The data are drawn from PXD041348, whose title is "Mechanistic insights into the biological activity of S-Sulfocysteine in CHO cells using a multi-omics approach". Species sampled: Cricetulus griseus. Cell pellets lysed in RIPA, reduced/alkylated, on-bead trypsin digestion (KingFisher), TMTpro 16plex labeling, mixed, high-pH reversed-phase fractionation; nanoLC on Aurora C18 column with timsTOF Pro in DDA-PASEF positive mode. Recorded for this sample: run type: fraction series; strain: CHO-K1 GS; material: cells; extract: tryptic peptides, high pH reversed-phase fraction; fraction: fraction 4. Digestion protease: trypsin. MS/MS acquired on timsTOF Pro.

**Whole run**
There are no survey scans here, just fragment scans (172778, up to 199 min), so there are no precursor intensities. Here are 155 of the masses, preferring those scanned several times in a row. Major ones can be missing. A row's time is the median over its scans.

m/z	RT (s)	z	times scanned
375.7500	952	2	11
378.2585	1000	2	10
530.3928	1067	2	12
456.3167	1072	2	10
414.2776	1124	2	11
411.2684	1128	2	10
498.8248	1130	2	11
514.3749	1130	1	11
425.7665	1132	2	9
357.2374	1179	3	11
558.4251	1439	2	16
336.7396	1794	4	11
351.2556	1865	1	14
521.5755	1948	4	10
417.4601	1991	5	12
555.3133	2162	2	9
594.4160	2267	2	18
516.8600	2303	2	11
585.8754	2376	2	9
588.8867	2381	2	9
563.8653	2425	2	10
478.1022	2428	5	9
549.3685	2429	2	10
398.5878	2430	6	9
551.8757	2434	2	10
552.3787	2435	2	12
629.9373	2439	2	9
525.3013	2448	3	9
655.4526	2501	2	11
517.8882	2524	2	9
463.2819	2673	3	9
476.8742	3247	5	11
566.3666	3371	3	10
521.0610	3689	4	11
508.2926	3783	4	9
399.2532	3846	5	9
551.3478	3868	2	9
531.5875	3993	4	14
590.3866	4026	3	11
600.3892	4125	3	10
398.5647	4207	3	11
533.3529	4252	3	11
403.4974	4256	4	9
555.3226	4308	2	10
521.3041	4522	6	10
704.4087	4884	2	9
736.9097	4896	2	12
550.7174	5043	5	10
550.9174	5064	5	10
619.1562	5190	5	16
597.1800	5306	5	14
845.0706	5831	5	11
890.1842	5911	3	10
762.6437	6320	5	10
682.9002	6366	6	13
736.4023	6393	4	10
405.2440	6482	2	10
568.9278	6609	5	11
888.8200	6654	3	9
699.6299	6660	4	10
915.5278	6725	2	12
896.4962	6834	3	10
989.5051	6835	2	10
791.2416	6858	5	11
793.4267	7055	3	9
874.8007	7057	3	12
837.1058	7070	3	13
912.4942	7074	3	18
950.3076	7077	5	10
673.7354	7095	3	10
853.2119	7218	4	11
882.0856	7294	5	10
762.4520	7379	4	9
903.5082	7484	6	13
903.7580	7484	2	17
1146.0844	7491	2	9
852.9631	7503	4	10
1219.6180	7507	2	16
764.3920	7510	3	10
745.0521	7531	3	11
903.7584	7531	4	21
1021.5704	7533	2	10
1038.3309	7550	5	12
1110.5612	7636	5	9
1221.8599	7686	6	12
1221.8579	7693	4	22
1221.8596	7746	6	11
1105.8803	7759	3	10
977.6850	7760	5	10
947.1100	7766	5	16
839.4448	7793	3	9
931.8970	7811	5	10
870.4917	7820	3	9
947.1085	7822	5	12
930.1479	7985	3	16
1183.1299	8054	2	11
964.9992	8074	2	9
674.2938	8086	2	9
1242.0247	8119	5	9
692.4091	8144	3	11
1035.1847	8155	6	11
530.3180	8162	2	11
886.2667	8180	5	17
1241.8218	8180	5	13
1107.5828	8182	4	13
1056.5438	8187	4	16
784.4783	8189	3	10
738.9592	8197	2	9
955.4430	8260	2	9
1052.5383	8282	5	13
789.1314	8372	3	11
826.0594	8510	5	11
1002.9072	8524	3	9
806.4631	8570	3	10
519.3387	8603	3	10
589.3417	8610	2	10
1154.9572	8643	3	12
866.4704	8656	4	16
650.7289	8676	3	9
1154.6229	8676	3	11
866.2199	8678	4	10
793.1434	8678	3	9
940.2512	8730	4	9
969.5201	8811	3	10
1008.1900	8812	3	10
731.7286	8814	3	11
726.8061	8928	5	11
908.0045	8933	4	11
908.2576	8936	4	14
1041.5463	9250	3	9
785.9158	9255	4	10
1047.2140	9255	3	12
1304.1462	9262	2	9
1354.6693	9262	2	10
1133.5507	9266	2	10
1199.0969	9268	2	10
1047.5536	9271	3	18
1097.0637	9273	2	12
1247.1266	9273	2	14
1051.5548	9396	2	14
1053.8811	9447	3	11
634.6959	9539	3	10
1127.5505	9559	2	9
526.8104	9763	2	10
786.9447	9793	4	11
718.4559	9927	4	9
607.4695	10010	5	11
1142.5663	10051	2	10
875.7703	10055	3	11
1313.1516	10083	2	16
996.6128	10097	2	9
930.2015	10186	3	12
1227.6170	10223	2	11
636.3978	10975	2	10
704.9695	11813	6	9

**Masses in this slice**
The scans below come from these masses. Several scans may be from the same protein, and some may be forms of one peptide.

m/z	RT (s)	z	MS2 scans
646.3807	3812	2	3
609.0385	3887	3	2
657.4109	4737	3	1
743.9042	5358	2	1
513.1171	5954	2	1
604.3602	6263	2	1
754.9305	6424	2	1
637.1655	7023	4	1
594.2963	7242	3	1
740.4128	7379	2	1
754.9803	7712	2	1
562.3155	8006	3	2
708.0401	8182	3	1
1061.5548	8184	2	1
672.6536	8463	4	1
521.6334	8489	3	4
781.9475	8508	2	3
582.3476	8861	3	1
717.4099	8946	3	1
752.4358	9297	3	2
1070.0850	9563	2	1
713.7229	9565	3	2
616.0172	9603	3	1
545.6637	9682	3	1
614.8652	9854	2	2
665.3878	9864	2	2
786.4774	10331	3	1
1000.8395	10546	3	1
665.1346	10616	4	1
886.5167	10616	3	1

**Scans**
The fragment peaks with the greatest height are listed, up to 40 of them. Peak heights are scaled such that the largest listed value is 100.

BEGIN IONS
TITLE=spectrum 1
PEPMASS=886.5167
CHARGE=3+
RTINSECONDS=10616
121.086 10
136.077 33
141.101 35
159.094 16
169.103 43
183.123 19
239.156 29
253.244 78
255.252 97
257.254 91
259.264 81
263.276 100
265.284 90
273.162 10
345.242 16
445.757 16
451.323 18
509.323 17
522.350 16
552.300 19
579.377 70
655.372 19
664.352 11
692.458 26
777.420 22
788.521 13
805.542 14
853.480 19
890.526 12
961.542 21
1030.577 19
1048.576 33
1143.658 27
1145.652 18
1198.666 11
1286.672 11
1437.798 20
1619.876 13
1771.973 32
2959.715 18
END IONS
Interpretation: [TMTpro]-QAC[Carbamidomethyl]ILASIFETVGSALLGAK[TMTpro]
Estimated confidence: confident, 99%
Protein: Phosphate transporter (Slc20a1, Q9WTV2)
Ions assigned: [(451.323, "y_1"), (522.350, "y_2"), (579.377, "y_3"), (664.352, "b_3"), (692.458, "y_4"), (777.420, "b_4"), (788.521, "y_5-NH3"), (805.542, "y_5"), (890.526, "b_5"), (961.542, "b_6"), (1030.577, "b_7-H2O"), (1048.576, "b_7"), (1143.658, "b_8-H2O"), (1437.798, "b_10"), (1619.876, "b_12-H2O")]

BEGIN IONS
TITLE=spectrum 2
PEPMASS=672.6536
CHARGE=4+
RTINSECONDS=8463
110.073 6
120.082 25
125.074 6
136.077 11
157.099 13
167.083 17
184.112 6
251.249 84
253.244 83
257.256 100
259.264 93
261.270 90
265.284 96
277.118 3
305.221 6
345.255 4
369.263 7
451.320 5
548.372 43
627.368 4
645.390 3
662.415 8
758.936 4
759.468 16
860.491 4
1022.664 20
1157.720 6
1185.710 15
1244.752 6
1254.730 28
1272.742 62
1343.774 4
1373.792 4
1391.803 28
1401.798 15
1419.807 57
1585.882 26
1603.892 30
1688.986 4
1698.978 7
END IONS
Interpretation: [TMTpro]-K[TMTpro]GIDYSFPSLVLPNPK[TMTpro]
Estimated confidence: confident, 99%
Protein: MKI67 FHA domain-interacting nucleolar phosphoprotein (Nifk, G3H134)
Ions assigned: [(120.082, "imm. F"), (136.077, "imm. Y"), (369.263, "b_1(2+)"), (451.320, "y_1"), (548.372, "y_2"), (645.390, "y_3-NH3"), (662.415, "y_3"), (758.936, "b_8(2+)"), (759.468, "y_4"), (1157.720, "a_5"), (1185.710, "b_5"), (1244.752, "a_6"), (1254.730, "b_6-H2O"), (1272.742, "b_6"), (1401.798, "b_7-H2O"), (1419.807, "b_7"), (1585.882, "b_9-H2O"), (1603.892, "b_9"), (1698.978, "b_10-H2O")]

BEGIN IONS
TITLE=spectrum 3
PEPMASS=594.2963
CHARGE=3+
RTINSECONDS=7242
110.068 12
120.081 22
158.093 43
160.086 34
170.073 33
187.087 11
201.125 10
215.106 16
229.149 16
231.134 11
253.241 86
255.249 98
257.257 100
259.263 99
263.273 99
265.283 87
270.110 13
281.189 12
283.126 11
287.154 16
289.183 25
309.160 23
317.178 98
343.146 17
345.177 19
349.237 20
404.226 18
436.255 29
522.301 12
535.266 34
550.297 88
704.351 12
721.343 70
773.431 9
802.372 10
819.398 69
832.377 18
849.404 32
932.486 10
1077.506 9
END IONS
Interpretation: [TMTpro]-MNPGDLQWMTAGR
Estimated confidence: confident, 99%
Protein: Pirin (Pir, A0A061HUL9)
Ions assigned: [(158.093, "y_1-NH3"), (270.110, "internal PGD"), (404.226, "y_4"), (436.255, "b_1"), (522.301, "a_2"), (535.266, "y_5"), (550.297, "b_2"), (721.343, "y_6"), (802.372, "b_5-NH3"), (819.398, "b_5"), (832.377, "y_7-NH3"), (849.404, "y_7"), (932.486, "b_6"), (1077.506, "y_9")]

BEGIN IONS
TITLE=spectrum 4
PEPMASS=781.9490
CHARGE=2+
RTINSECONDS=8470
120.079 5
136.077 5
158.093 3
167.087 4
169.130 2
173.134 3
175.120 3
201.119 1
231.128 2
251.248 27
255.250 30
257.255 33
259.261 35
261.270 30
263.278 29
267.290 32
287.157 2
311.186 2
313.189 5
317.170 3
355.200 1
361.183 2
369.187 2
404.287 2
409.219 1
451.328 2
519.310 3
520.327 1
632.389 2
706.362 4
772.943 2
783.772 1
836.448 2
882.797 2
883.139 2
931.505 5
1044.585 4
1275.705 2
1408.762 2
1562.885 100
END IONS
Interpretation: [TMTpro]-VDIPSLMQSIR
Estimated confidence: probable, 90%
Protein: Protein O-linked-mannose beta-1,4-N-acetylglucosaminyltransferase 2 (Pomgnt2, G3H976)
Ions assigned: [(158.093, "y_1-NH3"), (175.120, "y_1"), (404.287, "b_1"), (409.219, "y_7-NH3(2+)"), (519.310, "b_2"), (632.389, "b_3"), (772.943, "precursor-H2O(2+)"), (931.505, "y_8"), (1044.585, "y_9"), (1275.705, "b_9"), (1562.885, "precursor")]

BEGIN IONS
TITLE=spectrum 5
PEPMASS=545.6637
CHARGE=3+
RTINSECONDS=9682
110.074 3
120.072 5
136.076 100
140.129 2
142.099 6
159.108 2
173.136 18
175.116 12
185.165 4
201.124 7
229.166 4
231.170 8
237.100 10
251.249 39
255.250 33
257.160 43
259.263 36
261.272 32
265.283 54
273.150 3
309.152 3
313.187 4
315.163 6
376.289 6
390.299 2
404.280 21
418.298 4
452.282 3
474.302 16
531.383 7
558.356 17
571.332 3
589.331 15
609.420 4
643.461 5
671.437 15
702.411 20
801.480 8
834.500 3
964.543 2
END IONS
Interpretation: [TMTpro]-VPGLYVIDSIVR
Estimated confidence: confident, 99%
Protein: SR-related and CTD-associated factor 4 isoform X2 (Scaf4, A0A9J7K5A9)
Ions assigned: [(136.076, "imm. Y"), (175.116, "y_1"), (201.124, "internal SI"), (257.160, "y_2-NH3"), (376.289, "a_1"), (404.280, "b_1"), (474.302, "y_4"), (558.356, "b_3"), (589.331, "y_5"), (671.437, "b_4"), (702.411, "y_6"), (801.480, "y_7"), (834.500, "b_5"), (964.543, "y_8")]

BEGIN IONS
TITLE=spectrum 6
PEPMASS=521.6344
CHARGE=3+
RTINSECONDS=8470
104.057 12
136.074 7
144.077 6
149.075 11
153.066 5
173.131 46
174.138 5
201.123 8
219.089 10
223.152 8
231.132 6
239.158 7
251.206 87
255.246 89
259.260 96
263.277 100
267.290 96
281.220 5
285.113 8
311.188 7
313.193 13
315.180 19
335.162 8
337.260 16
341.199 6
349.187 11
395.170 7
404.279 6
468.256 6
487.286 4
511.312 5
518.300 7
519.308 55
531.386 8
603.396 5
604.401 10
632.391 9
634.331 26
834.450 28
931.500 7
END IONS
Same neutral mass as scan 4, in a different charge state and at about the same time. The peaks in common include that scan's b_1, b_2, b_3 and y_8.
Interpretation: [TMTpro]-VDIPSLMQSIR
Estimated confidence: confident, 99%
Protein: Protein O-linked-mannose beta-1,4-N-acetylglucosaminyltransferase 2 (Pomgnt2, G3H976)
Ions assigned: [(404.279, "b_1"), (519.308, "b_2"), (604.401, "a_3"), (632.391, "b_3"), (634.331, "y_5"), (834.450, "y_7"), (931.500, "y_8")]

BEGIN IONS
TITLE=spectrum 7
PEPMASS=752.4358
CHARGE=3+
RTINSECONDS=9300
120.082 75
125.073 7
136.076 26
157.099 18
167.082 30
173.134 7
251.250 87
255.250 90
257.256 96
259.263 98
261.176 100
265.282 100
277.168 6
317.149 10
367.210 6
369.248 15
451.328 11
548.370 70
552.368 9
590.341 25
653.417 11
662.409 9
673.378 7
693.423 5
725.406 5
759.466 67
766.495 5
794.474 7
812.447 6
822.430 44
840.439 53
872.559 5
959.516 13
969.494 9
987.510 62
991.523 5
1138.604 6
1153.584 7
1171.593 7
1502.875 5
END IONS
Compared with scan 2, this peptide measures about 432.30 Da lighter. Shared peaks include that scan's y_1, y_2, y_3 and y_4. Shifted by that mass: scan 2's b_6 to 840.439 (b_5 here), b_7 to 987.510 (b_6 here), b_9 to 1171.593 (b_8 here).
Interpretation: [TMTpro]-GIDYSFPSLVLPNPK[TMTpro]
Estimated confidence: confident, 99%
Protein: MKI67 FHA domain-interacting nucleolar phosphoprotein (Nifk, G3H134)
Ions assigned: [(120.082, "imm. F"), (136.076, "imm. Y"), (451.328, "y_1"), (548.370, "y_2"), (590.341, "b_3"), (662.409, "y_3"), (759.466, "y_4"), (812.447, "a_5"), (822.430, "b_5-H2O"), (840.439, "b_5"), (872.559, "y_5"), (959.516, "a_6"), (969.494, "b_6-H2O"), (987.510, "b_6"), (1153.584, "b_8-H2O"), (1171.593, "b_8"), (1502.875, "y_11")]

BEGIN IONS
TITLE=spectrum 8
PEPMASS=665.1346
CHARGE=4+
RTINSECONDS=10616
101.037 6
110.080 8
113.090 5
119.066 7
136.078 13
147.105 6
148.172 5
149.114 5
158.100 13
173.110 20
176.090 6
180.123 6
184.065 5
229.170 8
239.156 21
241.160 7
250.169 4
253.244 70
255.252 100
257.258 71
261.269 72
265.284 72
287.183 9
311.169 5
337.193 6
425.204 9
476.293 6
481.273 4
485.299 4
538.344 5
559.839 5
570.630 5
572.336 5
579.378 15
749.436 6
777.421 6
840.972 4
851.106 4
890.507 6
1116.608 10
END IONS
The same neutral mass as scan 1, in a different charge state and at about the same time. The peaks in common include scan 1's b_4, b_5 and y_3.
Interpretation: [TMTpro]-QAC[Carbamidomethyl]ILASIFETVGSALLGAK[TMTpro]
Estimated confidence: possible, 60%
Protein: Phosphate transporter (Slc20a1, Q9WTV2), if the peptide is right
Ions assigned: [(579.378, "y_3"), (777.421, "b_4"), (890.507, "b_5")]

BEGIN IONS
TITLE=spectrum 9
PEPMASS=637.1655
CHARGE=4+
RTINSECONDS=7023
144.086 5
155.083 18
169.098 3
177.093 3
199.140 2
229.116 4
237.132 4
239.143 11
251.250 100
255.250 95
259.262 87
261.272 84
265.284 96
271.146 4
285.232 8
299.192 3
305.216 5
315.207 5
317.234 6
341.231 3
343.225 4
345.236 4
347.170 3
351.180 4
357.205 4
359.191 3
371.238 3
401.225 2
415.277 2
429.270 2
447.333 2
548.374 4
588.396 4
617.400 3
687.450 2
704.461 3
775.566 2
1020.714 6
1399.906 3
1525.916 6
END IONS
Interpretation: [TMTpro]-GLLK[TMTpro]PGLNVVLERPK[TMTpro]
Estimated confidence: probable, 90%
Protein: EBNA1 binding protein 2 (Ebna1bp2, G3HFH8)
Ions assigned: [(548.374, "y_2"), (588.396, "b_3"), (687.450, "y_3-NH3"), (704.461, "y_3"), (1020.714, "b_4"), (1525.916, "y_11")]

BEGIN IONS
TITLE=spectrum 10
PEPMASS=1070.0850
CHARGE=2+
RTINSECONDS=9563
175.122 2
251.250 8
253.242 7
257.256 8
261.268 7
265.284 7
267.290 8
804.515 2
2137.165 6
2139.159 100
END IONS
Interpretation: [TMTpro]-TLATLPGMDLQYVAWR
Estimated confidence: possible, 60%
Protein: Protein O-linked-mannose beta-1,4-N-acetylglucosaminyltransferase 2 (Pomgnt2, G3H976), if the peptide is right
Ions assigned: [(175.122, "y_1"), (804.515, "b_5"), (2139.159, "precursor")]

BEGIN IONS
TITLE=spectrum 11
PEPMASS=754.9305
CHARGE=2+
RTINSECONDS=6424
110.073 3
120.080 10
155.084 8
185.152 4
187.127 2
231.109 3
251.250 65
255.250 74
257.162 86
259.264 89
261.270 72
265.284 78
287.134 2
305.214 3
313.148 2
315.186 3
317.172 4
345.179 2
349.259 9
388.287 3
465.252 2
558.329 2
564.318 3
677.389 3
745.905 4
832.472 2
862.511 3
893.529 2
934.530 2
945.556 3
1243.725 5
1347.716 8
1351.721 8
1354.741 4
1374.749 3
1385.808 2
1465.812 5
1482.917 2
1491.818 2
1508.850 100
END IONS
Interpretation: [TMTpro]-C[Carbamidomethyl]VLVASPGFVR
Estimated confidence: probable, 90%
Protein: Protein pelota homolog (Pelo, G3HDZ6)
Ions assigned: [(120.080, "imm. F"), (257.162, "y_2-NH3"), (305.214, "cleaved tag"), (465.252, "b_1"), (564.318, "b_2"), (677.389, "b_3"), (832.472, "y_8"), (934.530, "b_6"), (945.556, "y_9")]

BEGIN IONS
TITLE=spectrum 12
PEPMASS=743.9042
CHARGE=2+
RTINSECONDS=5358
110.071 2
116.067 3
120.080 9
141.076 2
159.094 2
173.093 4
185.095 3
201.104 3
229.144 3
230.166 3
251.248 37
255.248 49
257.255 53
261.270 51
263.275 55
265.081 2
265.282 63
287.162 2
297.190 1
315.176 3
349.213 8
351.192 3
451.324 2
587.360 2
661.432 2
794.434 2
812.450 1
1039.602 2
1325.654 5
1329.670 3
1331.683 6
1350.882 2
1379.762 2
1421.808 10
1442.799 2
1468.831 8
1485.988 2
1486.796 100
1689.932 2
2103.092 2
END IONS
Interpretation: [TMTpro]-GFTTTVQC[Carbamidomethyl]LR
Estimated confidence: possible, 55%
Protein: 1-acyl-sn-glycerol-3-phosphate acyltransferase gamma (Agpat3, G3H8X2), if the peptide is right
Ions assigned: [(120.080, "imm. F"), (794.434, "b_5-H2O"), (812.450, "b_5"), (1486.796, "precursor")]

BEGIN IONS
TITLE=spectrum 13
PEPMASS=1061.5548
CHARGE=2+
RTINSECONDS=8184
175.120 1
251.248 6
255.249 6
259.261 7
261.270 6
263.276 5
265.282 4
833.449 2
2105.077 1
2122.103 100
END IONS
Interpretation: [TMTpro]-EWNVPFQQPSFPSVR
Estimated confidence: possible, 60%
Protein: MKI67 FHA domain-interacting nucleolar phosphoprotein (Nifk, G3H134), if the peptide is right
Ions assigned: [(175.120, "y_1"), (833.449, "b_4"), (2122.103, "precursor")]

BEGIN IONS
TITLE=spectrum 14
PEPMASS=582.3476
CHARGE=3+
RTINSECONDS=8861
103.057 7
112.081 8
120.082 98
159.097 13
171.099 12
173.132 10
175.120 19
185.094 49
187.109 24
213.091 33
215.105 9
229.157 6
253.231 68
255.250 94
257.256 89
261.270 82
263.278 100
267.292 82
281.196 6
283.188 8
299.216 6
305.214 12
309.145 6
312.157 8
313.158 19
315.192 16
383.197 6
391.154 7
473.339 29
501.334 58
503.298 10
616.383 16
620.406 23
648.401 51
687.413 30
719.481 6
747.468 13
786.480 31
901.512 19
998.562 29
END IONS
Interpretation: [TMTpro]-PVFVPDVALITNR
Estimated confidence: confident, 99%
Protein: Protein O-linked-mannose beta-1,4-N-acetylglucosaminyltransferase 2 (Pomgnt2, G3H976)
Ions assigned: [(120.082, "imm. F"), (175.120, "y_1"), (305.214, "cleaved tag"), (312.157, "internal VPD"), (473.339, "a_2"), (501.334, "b_2"), (503.298, "y_4"), (616.383, "y_5"), (620.406, "a_3"), (648.401, "b_3"), (687.413, "y_6"), (719.481, "a_4"), (747.468, "b_4"), (786.480, "y_7"), (901.512, "y_8"), (998.562, "y_9")]

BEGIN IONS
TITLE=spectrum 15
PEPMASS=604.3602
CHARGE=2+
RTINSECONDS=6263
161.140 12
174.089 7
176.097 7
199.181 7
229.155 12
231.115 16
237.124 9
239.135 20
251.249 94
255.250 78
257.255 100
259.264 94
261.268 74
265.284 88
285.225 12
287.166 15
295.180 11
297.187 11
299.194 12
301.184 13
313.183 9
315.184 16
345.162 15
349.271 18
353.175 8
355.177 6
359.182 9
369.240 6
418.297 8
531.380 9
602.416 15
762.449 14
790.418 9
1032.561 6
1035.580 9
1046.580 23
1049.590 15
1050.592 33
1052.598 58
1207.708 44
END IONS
Interpretation: [TMTpro]-LLAC[Carbamidomethyl]IASR
Estimated confidence: possible, 55%
Ions assigned: [(418.297, "b_1"), (531.380, "b_2"), (602.416, "b_3"), (762.449, "b_4"), (790.418, "y_7"), (1207.708, "precursor")]

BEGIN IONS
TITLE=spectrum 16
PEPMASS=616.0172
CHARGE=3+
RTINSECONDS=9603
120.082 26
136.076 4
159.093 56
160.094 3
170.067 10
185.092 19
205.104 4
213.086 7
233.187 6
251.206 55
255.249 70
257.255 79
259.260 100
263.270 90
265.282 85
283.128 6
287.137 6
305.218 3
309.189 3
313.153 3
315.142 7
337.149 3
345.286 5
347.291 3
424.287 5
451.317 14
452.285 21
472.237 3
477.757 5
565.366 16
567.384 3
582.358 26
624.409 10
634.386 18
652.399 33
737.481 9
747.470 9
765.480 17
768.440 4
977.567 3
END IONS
Interpretation: [TMTpro]-FLSLPDTWMK[TMTpro]
Estimated confidence: confident, 99%
Protein: Cyclosome subunit 8 (I79_009149, G3HEZ7)
Ions assigned: [(120.082, "imm. F"), (159.093, "imm. W"), (424.287, "a_1"), (451.317, "y_1"), (452.285, "b_1"), (565.366, "b_2"), (582.358, "y_2"), (624.409, "a_3"), (634.386, "b_3-H2O"), (652.399, "b_3"), (747.470, "b_4-H2O"), (765.480, "b_4"), (768.440, "y_3"), (977.567, "b_6")]

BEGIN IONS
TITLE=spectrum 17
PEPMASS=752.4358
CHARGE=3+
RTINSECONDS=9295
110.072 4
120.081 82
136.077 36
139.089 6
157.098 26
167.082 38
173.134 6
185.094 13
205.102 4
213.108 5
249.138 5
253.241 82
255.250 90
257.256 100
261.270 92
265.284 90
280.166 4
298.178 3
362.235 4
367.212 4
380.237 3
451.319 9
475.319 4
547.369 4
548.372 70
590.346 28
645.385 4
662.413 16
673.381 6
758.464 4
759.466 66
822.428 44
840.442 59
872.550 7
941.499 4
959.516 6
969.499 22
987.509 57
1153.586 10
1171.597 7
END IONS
The same precursor as scan 7 and at about the same time. Recurring here: scan 7's b_5, b_6, b_8, y_1, y_2, y_3, y_4 and y_5.
Interpretation: [TMTpro]-GIDYSFPSLVLPNPK[TMTpro]
Estimated confidence: confident, 99%
Protein: MKI67 FHA domain-interacting nucleolar phosphoprotein (Nifk, G3H134)
Ions assigned: [(120.081, "imm. F"), (136.077, "imm. Y"), (280.166, "internal PSL-H2O"), (298.178, "internal PSL"), (362.235, "b_1"), (380.237, "y_4(2+)"), (451.319, "y_1"), (475.319, "b_2"), (548.372, "y_2"), (590.346, "b_3"), (645.385, "y_3-NH3"), (662.413, "y_3"), (759.466, "y_4"), (822.428, "b_5-H2O"), (840.442, "b_5"), (872.550, "y_5"), (959.516, "a_6"), (969.499, "b_6-H2O"), (987.509, "b_6"), (1153.586, "b_8-H2O"), (1171.597, "b_8")]

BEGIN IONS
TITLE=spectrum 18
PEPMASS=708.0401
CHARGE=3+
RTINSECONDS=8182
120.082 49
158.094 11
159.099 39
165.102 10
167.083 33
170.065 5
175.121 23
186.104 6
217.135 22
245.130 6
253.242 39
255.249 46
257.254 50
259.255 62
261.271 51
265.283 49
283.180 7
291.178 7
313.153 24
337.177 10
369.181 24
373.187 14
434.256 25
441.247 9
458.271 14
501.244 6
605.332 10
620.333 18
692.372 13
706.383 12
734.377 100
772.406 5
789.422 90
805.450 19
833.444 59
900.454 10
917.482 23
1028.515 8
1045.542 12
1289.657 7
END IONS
Interpretation: [TMTpro]-EWNVPFQQPSFPSVR
Estimated confidence: confident, 99%
Protein: MKI67 FHA domain-interacting nucleolar phosphoprotein (Nifk, G3H134)
Ions assigned: [(120.082, "imm. F"), (158.094, "y_1-NH3"), (175.121, "y_1"), (217.135, "internal PF-CO"), (245.130, "internal PF"), (373.187, "internal PFQ"), (434.256, "b_1"), (441.247, "y_4-NH3"), (458.271, "y_4"), (501.244, "internal PFQQ"), (605.332, "y_5"), (620.333, "b_2"), (692.372, "y_6"), (706.383, "a_3"), (734.377, "b_3"), (772.406, "y_7-NH3"), (789.422, "y_7"), (805.450, "a_4"), (833.444, "b_4"), (900.454, "y_8-NH3"), (917.482, "y_8"), (1028.515, "y_9-NH3"), (1045.542, "y_9"), (1289.657, "y_11")]

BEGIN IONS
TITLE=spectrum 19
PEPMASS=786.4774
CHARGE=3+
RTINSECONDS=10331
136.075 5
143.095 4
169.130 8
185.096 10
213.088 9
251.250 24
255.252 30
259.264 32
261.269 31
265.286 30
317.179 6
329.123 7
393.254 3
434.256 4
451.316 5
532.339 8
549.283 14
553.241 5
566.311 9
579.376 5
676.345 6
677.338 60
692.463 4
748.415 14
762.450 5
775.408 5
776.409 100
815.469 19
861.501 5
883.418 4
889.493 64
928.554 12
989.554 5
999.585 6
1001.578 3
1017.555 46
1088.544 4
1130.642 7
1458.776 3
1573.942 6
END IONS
Interpretation: [TMTpro]-GLGPWLAVEIPDLIQK[TMTpro]
Estimated confidence: probable, 85%
Protein: Ubiquitin-fold modifier-conjugating enzyme 1 (Ufc1, G3HU13)
Ions assigned: [(451.316, "y_1"), (532.339, "b_3"), (579.376, "y_2"), (692.463, "y_3"), (815.469, "b_5"), (928.554, "b_6"), (999.585, "b_7")]

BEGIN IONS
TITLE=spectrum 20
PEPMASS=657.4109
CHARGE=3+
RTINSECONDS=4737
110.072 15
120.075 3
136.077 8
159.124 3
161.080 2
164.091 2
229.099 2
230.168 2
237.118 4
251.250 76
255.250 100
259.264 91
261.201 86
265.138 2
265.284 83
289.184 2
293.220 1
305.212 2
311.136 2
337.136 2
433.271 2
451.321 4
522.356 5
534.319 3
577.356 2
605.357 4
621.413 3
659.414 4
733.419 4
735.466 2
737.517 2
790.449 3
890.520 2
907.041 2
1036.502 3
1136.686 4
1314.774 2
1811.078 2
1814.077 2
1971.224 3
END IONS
Interpretation: [TMTpro]-K[TMTpro]AVNDVNGLK[TMTpro]
Estimated confidence: probable, 90%
Protein: EBNA1 binding protein 2 (Ebna1bp2, G3HFH8)
Ions assigned: [(305.212, "cleaved tag"), (451.321, "y_1"), (735.466, "y_4"), (737.517, "b_1"), (1136.686, "b_5")]

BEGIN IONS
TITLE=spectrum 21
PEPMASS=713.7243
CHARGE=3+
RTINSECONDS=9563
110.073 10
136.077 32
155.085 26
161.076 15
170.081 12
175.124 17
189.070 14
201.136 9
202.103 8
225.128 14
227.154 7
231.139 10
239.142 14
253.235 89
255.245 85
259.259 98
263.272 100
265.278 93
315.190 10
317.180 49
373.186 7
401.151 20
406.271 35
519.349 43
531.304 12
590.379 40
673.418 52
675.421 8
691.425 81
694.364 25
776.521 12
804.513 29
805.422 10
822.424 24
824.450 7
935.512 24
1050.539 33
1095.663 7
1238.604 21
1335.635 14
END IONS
Interpretation: [TMTpro]-TLATLPGMDLQYVAWR
Estimated confidence: confident, 99%
Protein: Protein O-linked-mannose beta-1,4-N-acetylglucosaminyltransferase 2 (Pomgnt2, G3H976)
Ions assigned: [(136.077, "imm. Y"), (401.151, "internal PGMD"), (519.349, "b_2"), (531.304, "y_4"), (590.379, "b_3"), (673.418, "b_4-H2O"), (691.425, "b_4"), (694.364, "y_5"), (776.521, "a_5"), (804.513, "b_5"), (822.424, "y_6"), (935.512, "y_7"), (1050.539, "y_8"), (1238.604, "y_10"), (1335.635, "y_11")]

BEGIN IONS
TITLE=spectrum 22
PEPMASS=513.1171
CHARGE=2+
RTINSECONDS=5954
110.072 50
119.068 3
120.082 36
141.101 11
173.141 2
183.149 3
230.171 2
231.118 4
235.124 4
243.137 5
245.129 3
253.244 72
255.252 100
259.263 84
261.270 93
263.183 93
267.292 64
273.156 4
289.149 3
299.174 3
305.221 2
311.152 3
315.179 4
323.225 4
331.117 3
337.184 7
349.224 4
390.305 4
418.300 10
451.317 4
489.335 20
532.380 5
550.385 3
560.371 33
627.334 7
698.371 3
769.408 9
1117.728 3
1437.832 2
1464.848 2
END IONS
Interpretation: unknown

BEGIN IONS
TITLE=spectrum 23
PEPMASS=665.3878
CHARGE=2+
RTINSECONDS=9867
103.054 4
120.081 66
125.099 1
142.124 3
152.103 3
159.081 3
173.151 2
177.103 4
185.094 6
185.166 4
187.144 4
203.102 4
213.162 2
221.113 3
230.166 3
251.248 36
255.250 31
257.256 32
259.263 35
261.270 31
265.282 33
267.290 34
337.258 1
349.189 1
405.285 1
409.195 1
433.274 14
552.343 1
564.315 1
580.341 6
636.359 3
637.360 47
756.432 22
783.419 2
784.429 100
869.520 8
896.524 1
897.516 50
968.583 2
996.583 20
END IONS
Interpretation: [TMTpro]-QFGFIVLTT
Estimated confidence: confident, 98%
Protein: Small ribosomal subunit protein uS8 (LOC100764272, G3IKE2)
Ions assigned: [(120.081, "imm. F"), (203.102, "y_2-H2O"), (221.113, "y_2"), (433.274, "b_1"), (552.343, "a_2"), (580.341, "b_2"), (637.360, "b_3"), (756.432, "a_4"), (784.429, "b_4"), (869.520, "a_5"), (897.516, "b_5"), (968.583, "a_6"), (996.583, "b_6")]

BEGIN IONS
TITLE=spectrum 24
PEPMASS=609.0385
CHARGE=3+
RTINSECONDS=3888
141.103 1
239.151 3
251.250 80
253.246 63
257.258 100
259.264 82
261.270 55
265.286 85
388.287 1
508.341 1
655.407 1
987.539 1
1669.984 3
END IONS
Interpretation: [TMTpro]-TK[TMTpro]GTSSFGK[TMTpro]
Estimated confidence: probable, 90%
Protein: Ribosomal protein L37 (H671_2g5839, A0A061IIC3)
Ions assigned: [(508.341, "y_2"), (655.407, "y_3"), (987.539, "y_7")]

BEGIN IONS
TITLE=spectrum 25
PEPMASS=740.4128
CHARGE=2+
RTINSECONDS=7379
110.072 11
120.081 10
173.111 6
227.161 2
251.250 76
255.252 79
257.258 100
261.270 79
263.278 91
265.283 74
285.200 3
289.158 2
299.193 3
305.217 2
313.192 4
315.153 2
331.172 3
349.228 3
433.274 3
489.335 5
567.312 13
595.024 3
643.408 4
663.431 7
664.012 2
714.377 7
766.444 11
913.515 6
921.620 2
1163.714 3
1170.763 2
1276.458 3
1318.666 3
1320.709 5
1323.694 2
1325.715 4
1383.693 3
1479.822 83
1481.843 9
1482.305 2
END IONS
Interpretation: [TMTpro]-FDFPSMK[TMTpro]
Estimated confidence: probable, 90%
Protein: Lactoylglutathione lyase (Glo1, A0A8C2M2N2)
Ions assigned: [(120.081, "imm. F"), (305.217, "cleaved tag"), (567.312, "b_2"), (714.377, "b_3"), (766.444, "y_4"), (913.515, "y_5"), (1479.822, "precursor")]

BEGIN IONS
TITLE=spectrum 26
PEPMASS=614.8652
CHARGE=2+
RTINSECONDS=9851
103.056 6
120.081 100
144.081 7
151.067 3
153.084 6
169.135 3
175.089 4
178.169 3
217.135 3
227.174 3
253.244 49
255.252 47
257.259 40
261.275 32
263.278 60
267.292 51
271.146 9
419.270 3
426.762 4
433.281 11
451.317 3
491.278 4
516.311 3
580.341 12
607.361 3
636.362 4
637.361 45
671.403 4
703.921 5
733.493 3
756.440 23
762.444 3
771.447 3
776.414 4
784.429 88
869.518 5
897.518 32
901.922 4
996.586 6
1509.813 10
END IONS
Against scan 23, the neutral mass is about 101.05 Da lighter. Shared peaks include that scan's b_1, b_2, b_3, b_4, b_5 and b_6.
Interpretation: [TMTpro]-QFGFIVLT
Estimated confidence: probable, 95%
Protein: Small ribosomal subunit protein uS8 (LOC100764272, G3IKE2)
Ions assigned: [(120.081, "imm. F"), (433.281, "b_1"), (580.341, "b_2"), (637.361, "b_3"), (756.440, "a_4"), (784.429, "b_4"), (869.518, "a_5"), (897.518, "b_5"), (996.586, "b_6")]

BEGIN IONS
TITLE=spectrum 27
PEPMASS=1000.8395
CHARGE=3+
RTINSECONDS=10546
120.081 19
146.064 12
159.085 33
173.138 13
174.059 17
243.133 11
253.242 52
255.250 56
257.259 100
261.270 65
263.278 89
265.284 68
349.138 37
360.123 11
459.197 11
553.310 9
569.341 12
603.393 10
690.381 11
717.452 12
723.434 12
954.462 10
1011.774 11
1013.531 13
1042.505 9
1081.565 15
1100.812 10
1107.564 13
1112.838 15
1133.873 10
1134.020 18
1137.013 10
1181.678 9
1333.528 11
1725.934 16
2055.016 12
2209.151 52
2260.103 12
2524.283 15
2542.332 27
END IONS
Interpretation: [Acetyl]-MDAVNAFNQELFSLMDMK[TMTpro]PPISR
Estimated confidence: possible, 60%
Protein: SR-related and CTD-associated factor 4 isoform X2 (Scaf4, A0A9J7K5A9), if the peptide is right
Ions assigned: [(120.081, "imm. F"), (146.064, "a_1"), (174.059, "b_1"), (360.123, "b_3"), (459.197, "b_4"), (569.341, "y_5"), (1725.934, "y_12"), (2524.283, "y_19-H2O"), (2542.332, "y_19")]

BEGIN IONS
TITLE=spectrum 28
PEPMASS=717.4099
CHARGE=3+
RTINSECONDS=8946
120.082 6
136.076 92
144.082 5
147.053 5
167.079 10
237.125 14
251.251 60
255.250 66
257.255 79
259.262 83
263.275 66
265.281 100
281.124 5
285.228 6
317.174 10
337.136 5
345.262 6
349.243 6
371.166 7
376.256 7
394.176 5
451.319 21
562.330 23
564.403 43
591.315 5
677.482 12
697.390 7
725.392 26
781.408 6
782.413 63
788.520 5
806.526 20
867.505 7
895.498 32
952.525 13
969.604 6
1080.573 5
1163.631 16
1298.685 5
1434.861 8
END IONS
Interpretation: [TMTpro]-AWYGLGQTYEILK[TMTpro]
Estimated confidence: confident, 99%
Protein: Cyclosome subunit 8 (I79_009149, G3HEZ7)
Ions assigned: [(136.076, "imm. Y"), (376.256, "b_1"), (451.319, "y_1"), (562.330, "b_2"), (564.403, "y_2"), (677.482, "y_3"), (697.390, "a_3"), (725.392, "b_3"), (782.413, "b_4"), (788.520, "y_4-H2O"), (806.526, "y_4"), (867.505, "a_5"), (895.498, "b_5"), (952.525, "b_6"), (969.604, "y_5"), (1080.573, "b_7"), (1163.631, "b_8-H2O")]

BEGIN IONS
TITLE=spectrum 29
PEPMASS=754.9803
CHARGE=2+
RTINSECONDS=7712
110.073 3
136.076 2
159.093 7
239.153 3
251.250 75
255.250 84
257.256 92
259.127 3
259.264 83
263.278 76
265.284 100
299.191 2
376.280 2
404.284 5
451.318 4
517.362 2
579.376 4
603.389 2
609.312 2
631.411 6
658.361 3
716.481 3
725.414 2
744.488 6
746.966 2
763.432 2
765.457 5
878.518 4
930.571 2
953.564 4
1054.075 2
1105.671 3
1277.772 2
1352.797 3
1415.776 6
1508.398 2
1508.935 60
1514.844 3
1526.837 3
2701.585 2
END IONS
Interpretation: [TMTpro]-VLNLWQK[TMTpro]
Estimated confidence: probable, 90%
Protein: SR-related and CTD-associated factor 4 isoform X2 (Scaf4, A0A9J7K5A9)
Ions assigned: [(159.093, "imm. W"), (404.284, "b_1"), (451.318, "y_1"), (517.362, "b_2"), (579.376, "y_2"), (631.411, "b_3"), (744.488, "b_4"), (765.457, "y_3"), (930.571, "b_5"), (1105.671, "y_6"), (1508.935, "precursor")]

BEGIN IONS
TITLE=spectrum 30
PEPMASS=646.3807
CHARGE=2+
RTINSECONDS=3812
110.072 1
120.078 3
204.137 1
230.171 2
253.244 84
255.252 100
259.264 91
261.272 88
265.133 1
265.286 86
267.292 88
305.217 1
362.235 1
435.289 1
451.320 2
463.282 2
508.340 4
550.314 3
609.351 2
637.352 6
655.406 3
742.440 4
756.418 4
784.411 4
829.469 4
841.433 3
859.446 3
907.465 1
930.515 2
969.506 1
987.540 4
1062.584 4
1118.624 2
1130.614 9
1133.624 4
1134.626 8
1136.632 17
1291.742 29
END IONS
Interpretation: [TMTpro]-GTSSFGK[TMTpro]
Estimated confidence: probable, 90%
Protein: Ribosomal protein L37 (H671_2g5839, A0A061IIC3)
Ions assigned: [(120.078, "imm. F"), (362.235, "b_1"), (435.289, "a_2"), (451.320, "y_1"), (463.282, "b_2"), (508.340, "y_2"), (550.314, "b_3"), (609.351, "a_4"), (637.352, "b_4"), (655.406, "y_3"), (742.440, "y_4"), (756.418, "a_5"), (784.411, "b_5"), (829.469, "y_5"), (841.433, "b_6"), (930.515, "y_6"), (1291.742, "precursor")]

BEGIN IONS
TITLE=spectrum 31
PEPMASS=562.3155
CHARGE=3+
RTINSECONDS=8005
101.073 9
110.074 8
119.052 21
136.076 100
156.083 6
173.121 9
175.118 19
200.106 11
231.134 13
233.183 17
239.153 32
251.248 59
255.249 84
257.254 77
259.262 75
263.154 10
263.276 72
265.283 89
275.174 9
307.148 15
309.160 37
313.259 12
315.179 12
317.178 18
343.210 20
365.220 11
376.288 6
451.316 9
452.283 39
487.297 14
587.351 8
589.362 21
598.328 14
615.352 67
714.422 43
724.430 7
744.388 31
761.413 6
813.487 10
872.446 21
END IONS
Interpretation: [TMTpro]-FYEQVVQAIQR
Estimated confidence: confident, 99%
Protein: Protein pelota homolog (Pelo, G3HDZ6)
Ions assigned: [(136.076, "imm. Y"), (175.118, "y_1"), (452.283, "b_1"), (487.297, "y_4"), (587.351, "a_2"), (598.328, "y_5-NH3"), (615.352, "b_2"), (714.422, "y_6"), (744.388, "b_3"), (813.487, "y_7"), (872.446, "b_4")]

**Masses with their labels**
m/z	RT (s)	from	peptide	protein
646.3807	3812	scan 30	[TMTpro]-GTSSFGK[TMTpro]	Ribosomal protein L37 (A0A061IIC3)
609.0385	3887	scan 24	[TMTpro]-TK[TMTpro]GTSSFGK[TMTpro]	Ribosomal protein L37 (A0A061IIC3)
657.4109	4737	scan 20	[TMTpro]-K[TMTpro]AVNDVNGLK[TMTpro]	Ebna1bp2
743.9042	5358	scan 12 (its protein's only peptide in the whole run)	[TMTpro]-GFTTTVQC[Carbamidomethyl]LR (uncertain)	Agpat3, if the peptide is right (rests on one peptide)
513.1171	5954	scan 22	unlabelled	-
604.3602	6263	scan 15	[TMTpro]-LLAC[Carbamidomethyl]IASR (uncertain)	-
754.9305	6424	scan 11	[TMTpro]-C[Carbamidomethyl]VLVASPGFVR	Pelo
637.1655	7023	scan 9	[TMTpro]-GLLK[TMTpro]PGLNVVLERPK[TMTpro]	Ebna1bp2
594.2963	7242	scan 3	[TMTpro]-MNPGDLQWMTAGR	Pir
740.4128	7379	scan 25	[TMTpro]-FDFPSMK[TMTpro]	Glo1
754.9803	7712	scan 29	[TMTpro]-VLNLWQK[TMTpro]	Scaf4
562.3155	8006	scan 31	[TMTpro]-FYEQVVQAIQR	Pelo
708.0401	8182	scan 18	[TMTpro]-EWNVPFQQPSFPSVR	Nifk
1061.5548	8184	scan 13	[TMTpro]-EWNVPFQQPSFPSVR (uncertain)	Nifk, if the peptide is right
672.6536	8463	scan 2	[TMTpro]-K[TMTpro]GIDYSFPSLVLPNPK[TMTpro]	Nifk
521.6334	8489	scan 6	[TMTpro]-VDIPSLMQSIR	Pomgnt2
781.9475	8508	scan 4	[TMTpro]-VDIPSLMQSIR	Pomgnt2
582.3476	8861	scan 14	[TMTpro]-PVFVPDVALITNR	Pomgnt2
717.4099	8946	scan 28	[TMTpro]-AWYGLGQTYEILK[TMTpro]	Cyclosome subunit 8 (G3HEZ7)
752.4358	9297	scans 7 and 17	[TMTpro]-GIDYSFPSLVLPNPK[TMTpro]	Nifk
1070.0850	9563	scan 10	[TMTpro]-TLATLPGMDLQYVAWR (uncertain)	Pomgnt2, if the peptide is right
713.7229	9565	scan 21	[TMTpro]-TLATLPGMDLQYVAWR	Pomgnt2
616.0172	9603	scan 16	[TMTpro]-FLSLPDTWMK[TMTpro]	Cyclosome subunit 8 (G3HEZ7)
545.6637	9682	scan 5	[TMTpro]-VPGLYVIDSIVR	Scaf4
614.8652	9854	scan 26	[TMTpro]-QFGFIVLT	Small ribosomal subunit protein uS8 (G3IKE2)
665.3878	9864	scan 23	[TMTpro]-QFGFIVLTT	Small ribosomal subunit protein uS8 (G3IKE2)
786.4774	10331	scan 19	[TMTpro]-GLGPWLAVEIPDLIQK[TMTpro]	Ufc1
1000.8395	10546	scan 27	[Acetyl]-MDAVNAFNQELFSLMDMK[TMTpro]PPISR (uncertain)	Scaf4, if the peptide is right
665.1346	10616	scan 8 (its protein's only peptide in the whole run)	[TMTpro]-QAC[Carbamidomethyl]ILASIFETVGSALLGAK[TMTpro] (uncertain)	Slc20a1, if the peptide is right (rests on one peptide)
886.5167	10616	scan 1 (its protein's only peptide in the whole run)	[TMTpro]-QAC[Carbamidomethyl]ILASIFETVGSALLGAK[TMTpro]	Slc20a1 (rests on one peptide)

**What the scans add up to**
- Scans 2, 7, 17 and 18: 3 peptides of MKI67 FHA domain-interacting nucleolar phosphoprotein (Nifk, G3H134). These scans cover residues 133-147 and 179-194 of its 321 residues. Scan 13 may belong here too.
- Scans 4, 6, 14 and 21: 3 peptides of Protein O-linked-mannose beta-1,4-N-acetylglucosaminyltransferase 2 (Pomgnt2, G3H976). These scans cover residues 146-158, 379-394 and 452-462 of its 580 residues. Scan 10 may belong here too.
- Scans 5 and 29: 2 peptides of SR-related and CTD-associated factor 4 isoform X2 (Scaf4, A0A9J7K5A9). These scans cover residues 60-71 and 113-119 of its 1212 residues. Scan 27 may belong here too.
- Scans 9 and 20: 2 peptides of EBNA1 binding protein 2 (Ebna1bp2, G3HFH8). These scans cover residues 30-54 of its 306 residues.
- Scans 11 and 31: 2 peptides of Protein pelota homolog (Pelo, G3HDZ6). These scans cover residues 185-195 and 204-214 of its 385 residues.
- Scans 16 and 28: 2 peptides of Cyclosome subunit 8 (I79_009149, G3HEZ7). These scans cover residues 292-301 and 472-484 of its 668 residues.
- Scans 23 and 26: 2 peptides of Small ribosomal subunit protein uS8 (LOC100764272, G3IKE2). These scans cover residues 98-106 of its 130 residues.
- Scans 24 and 30: 2 peptides of Ribosomal protein L37 (H671_2g5839, A0A061IIC3). These scans cover residues 11-19 of its 106 residues.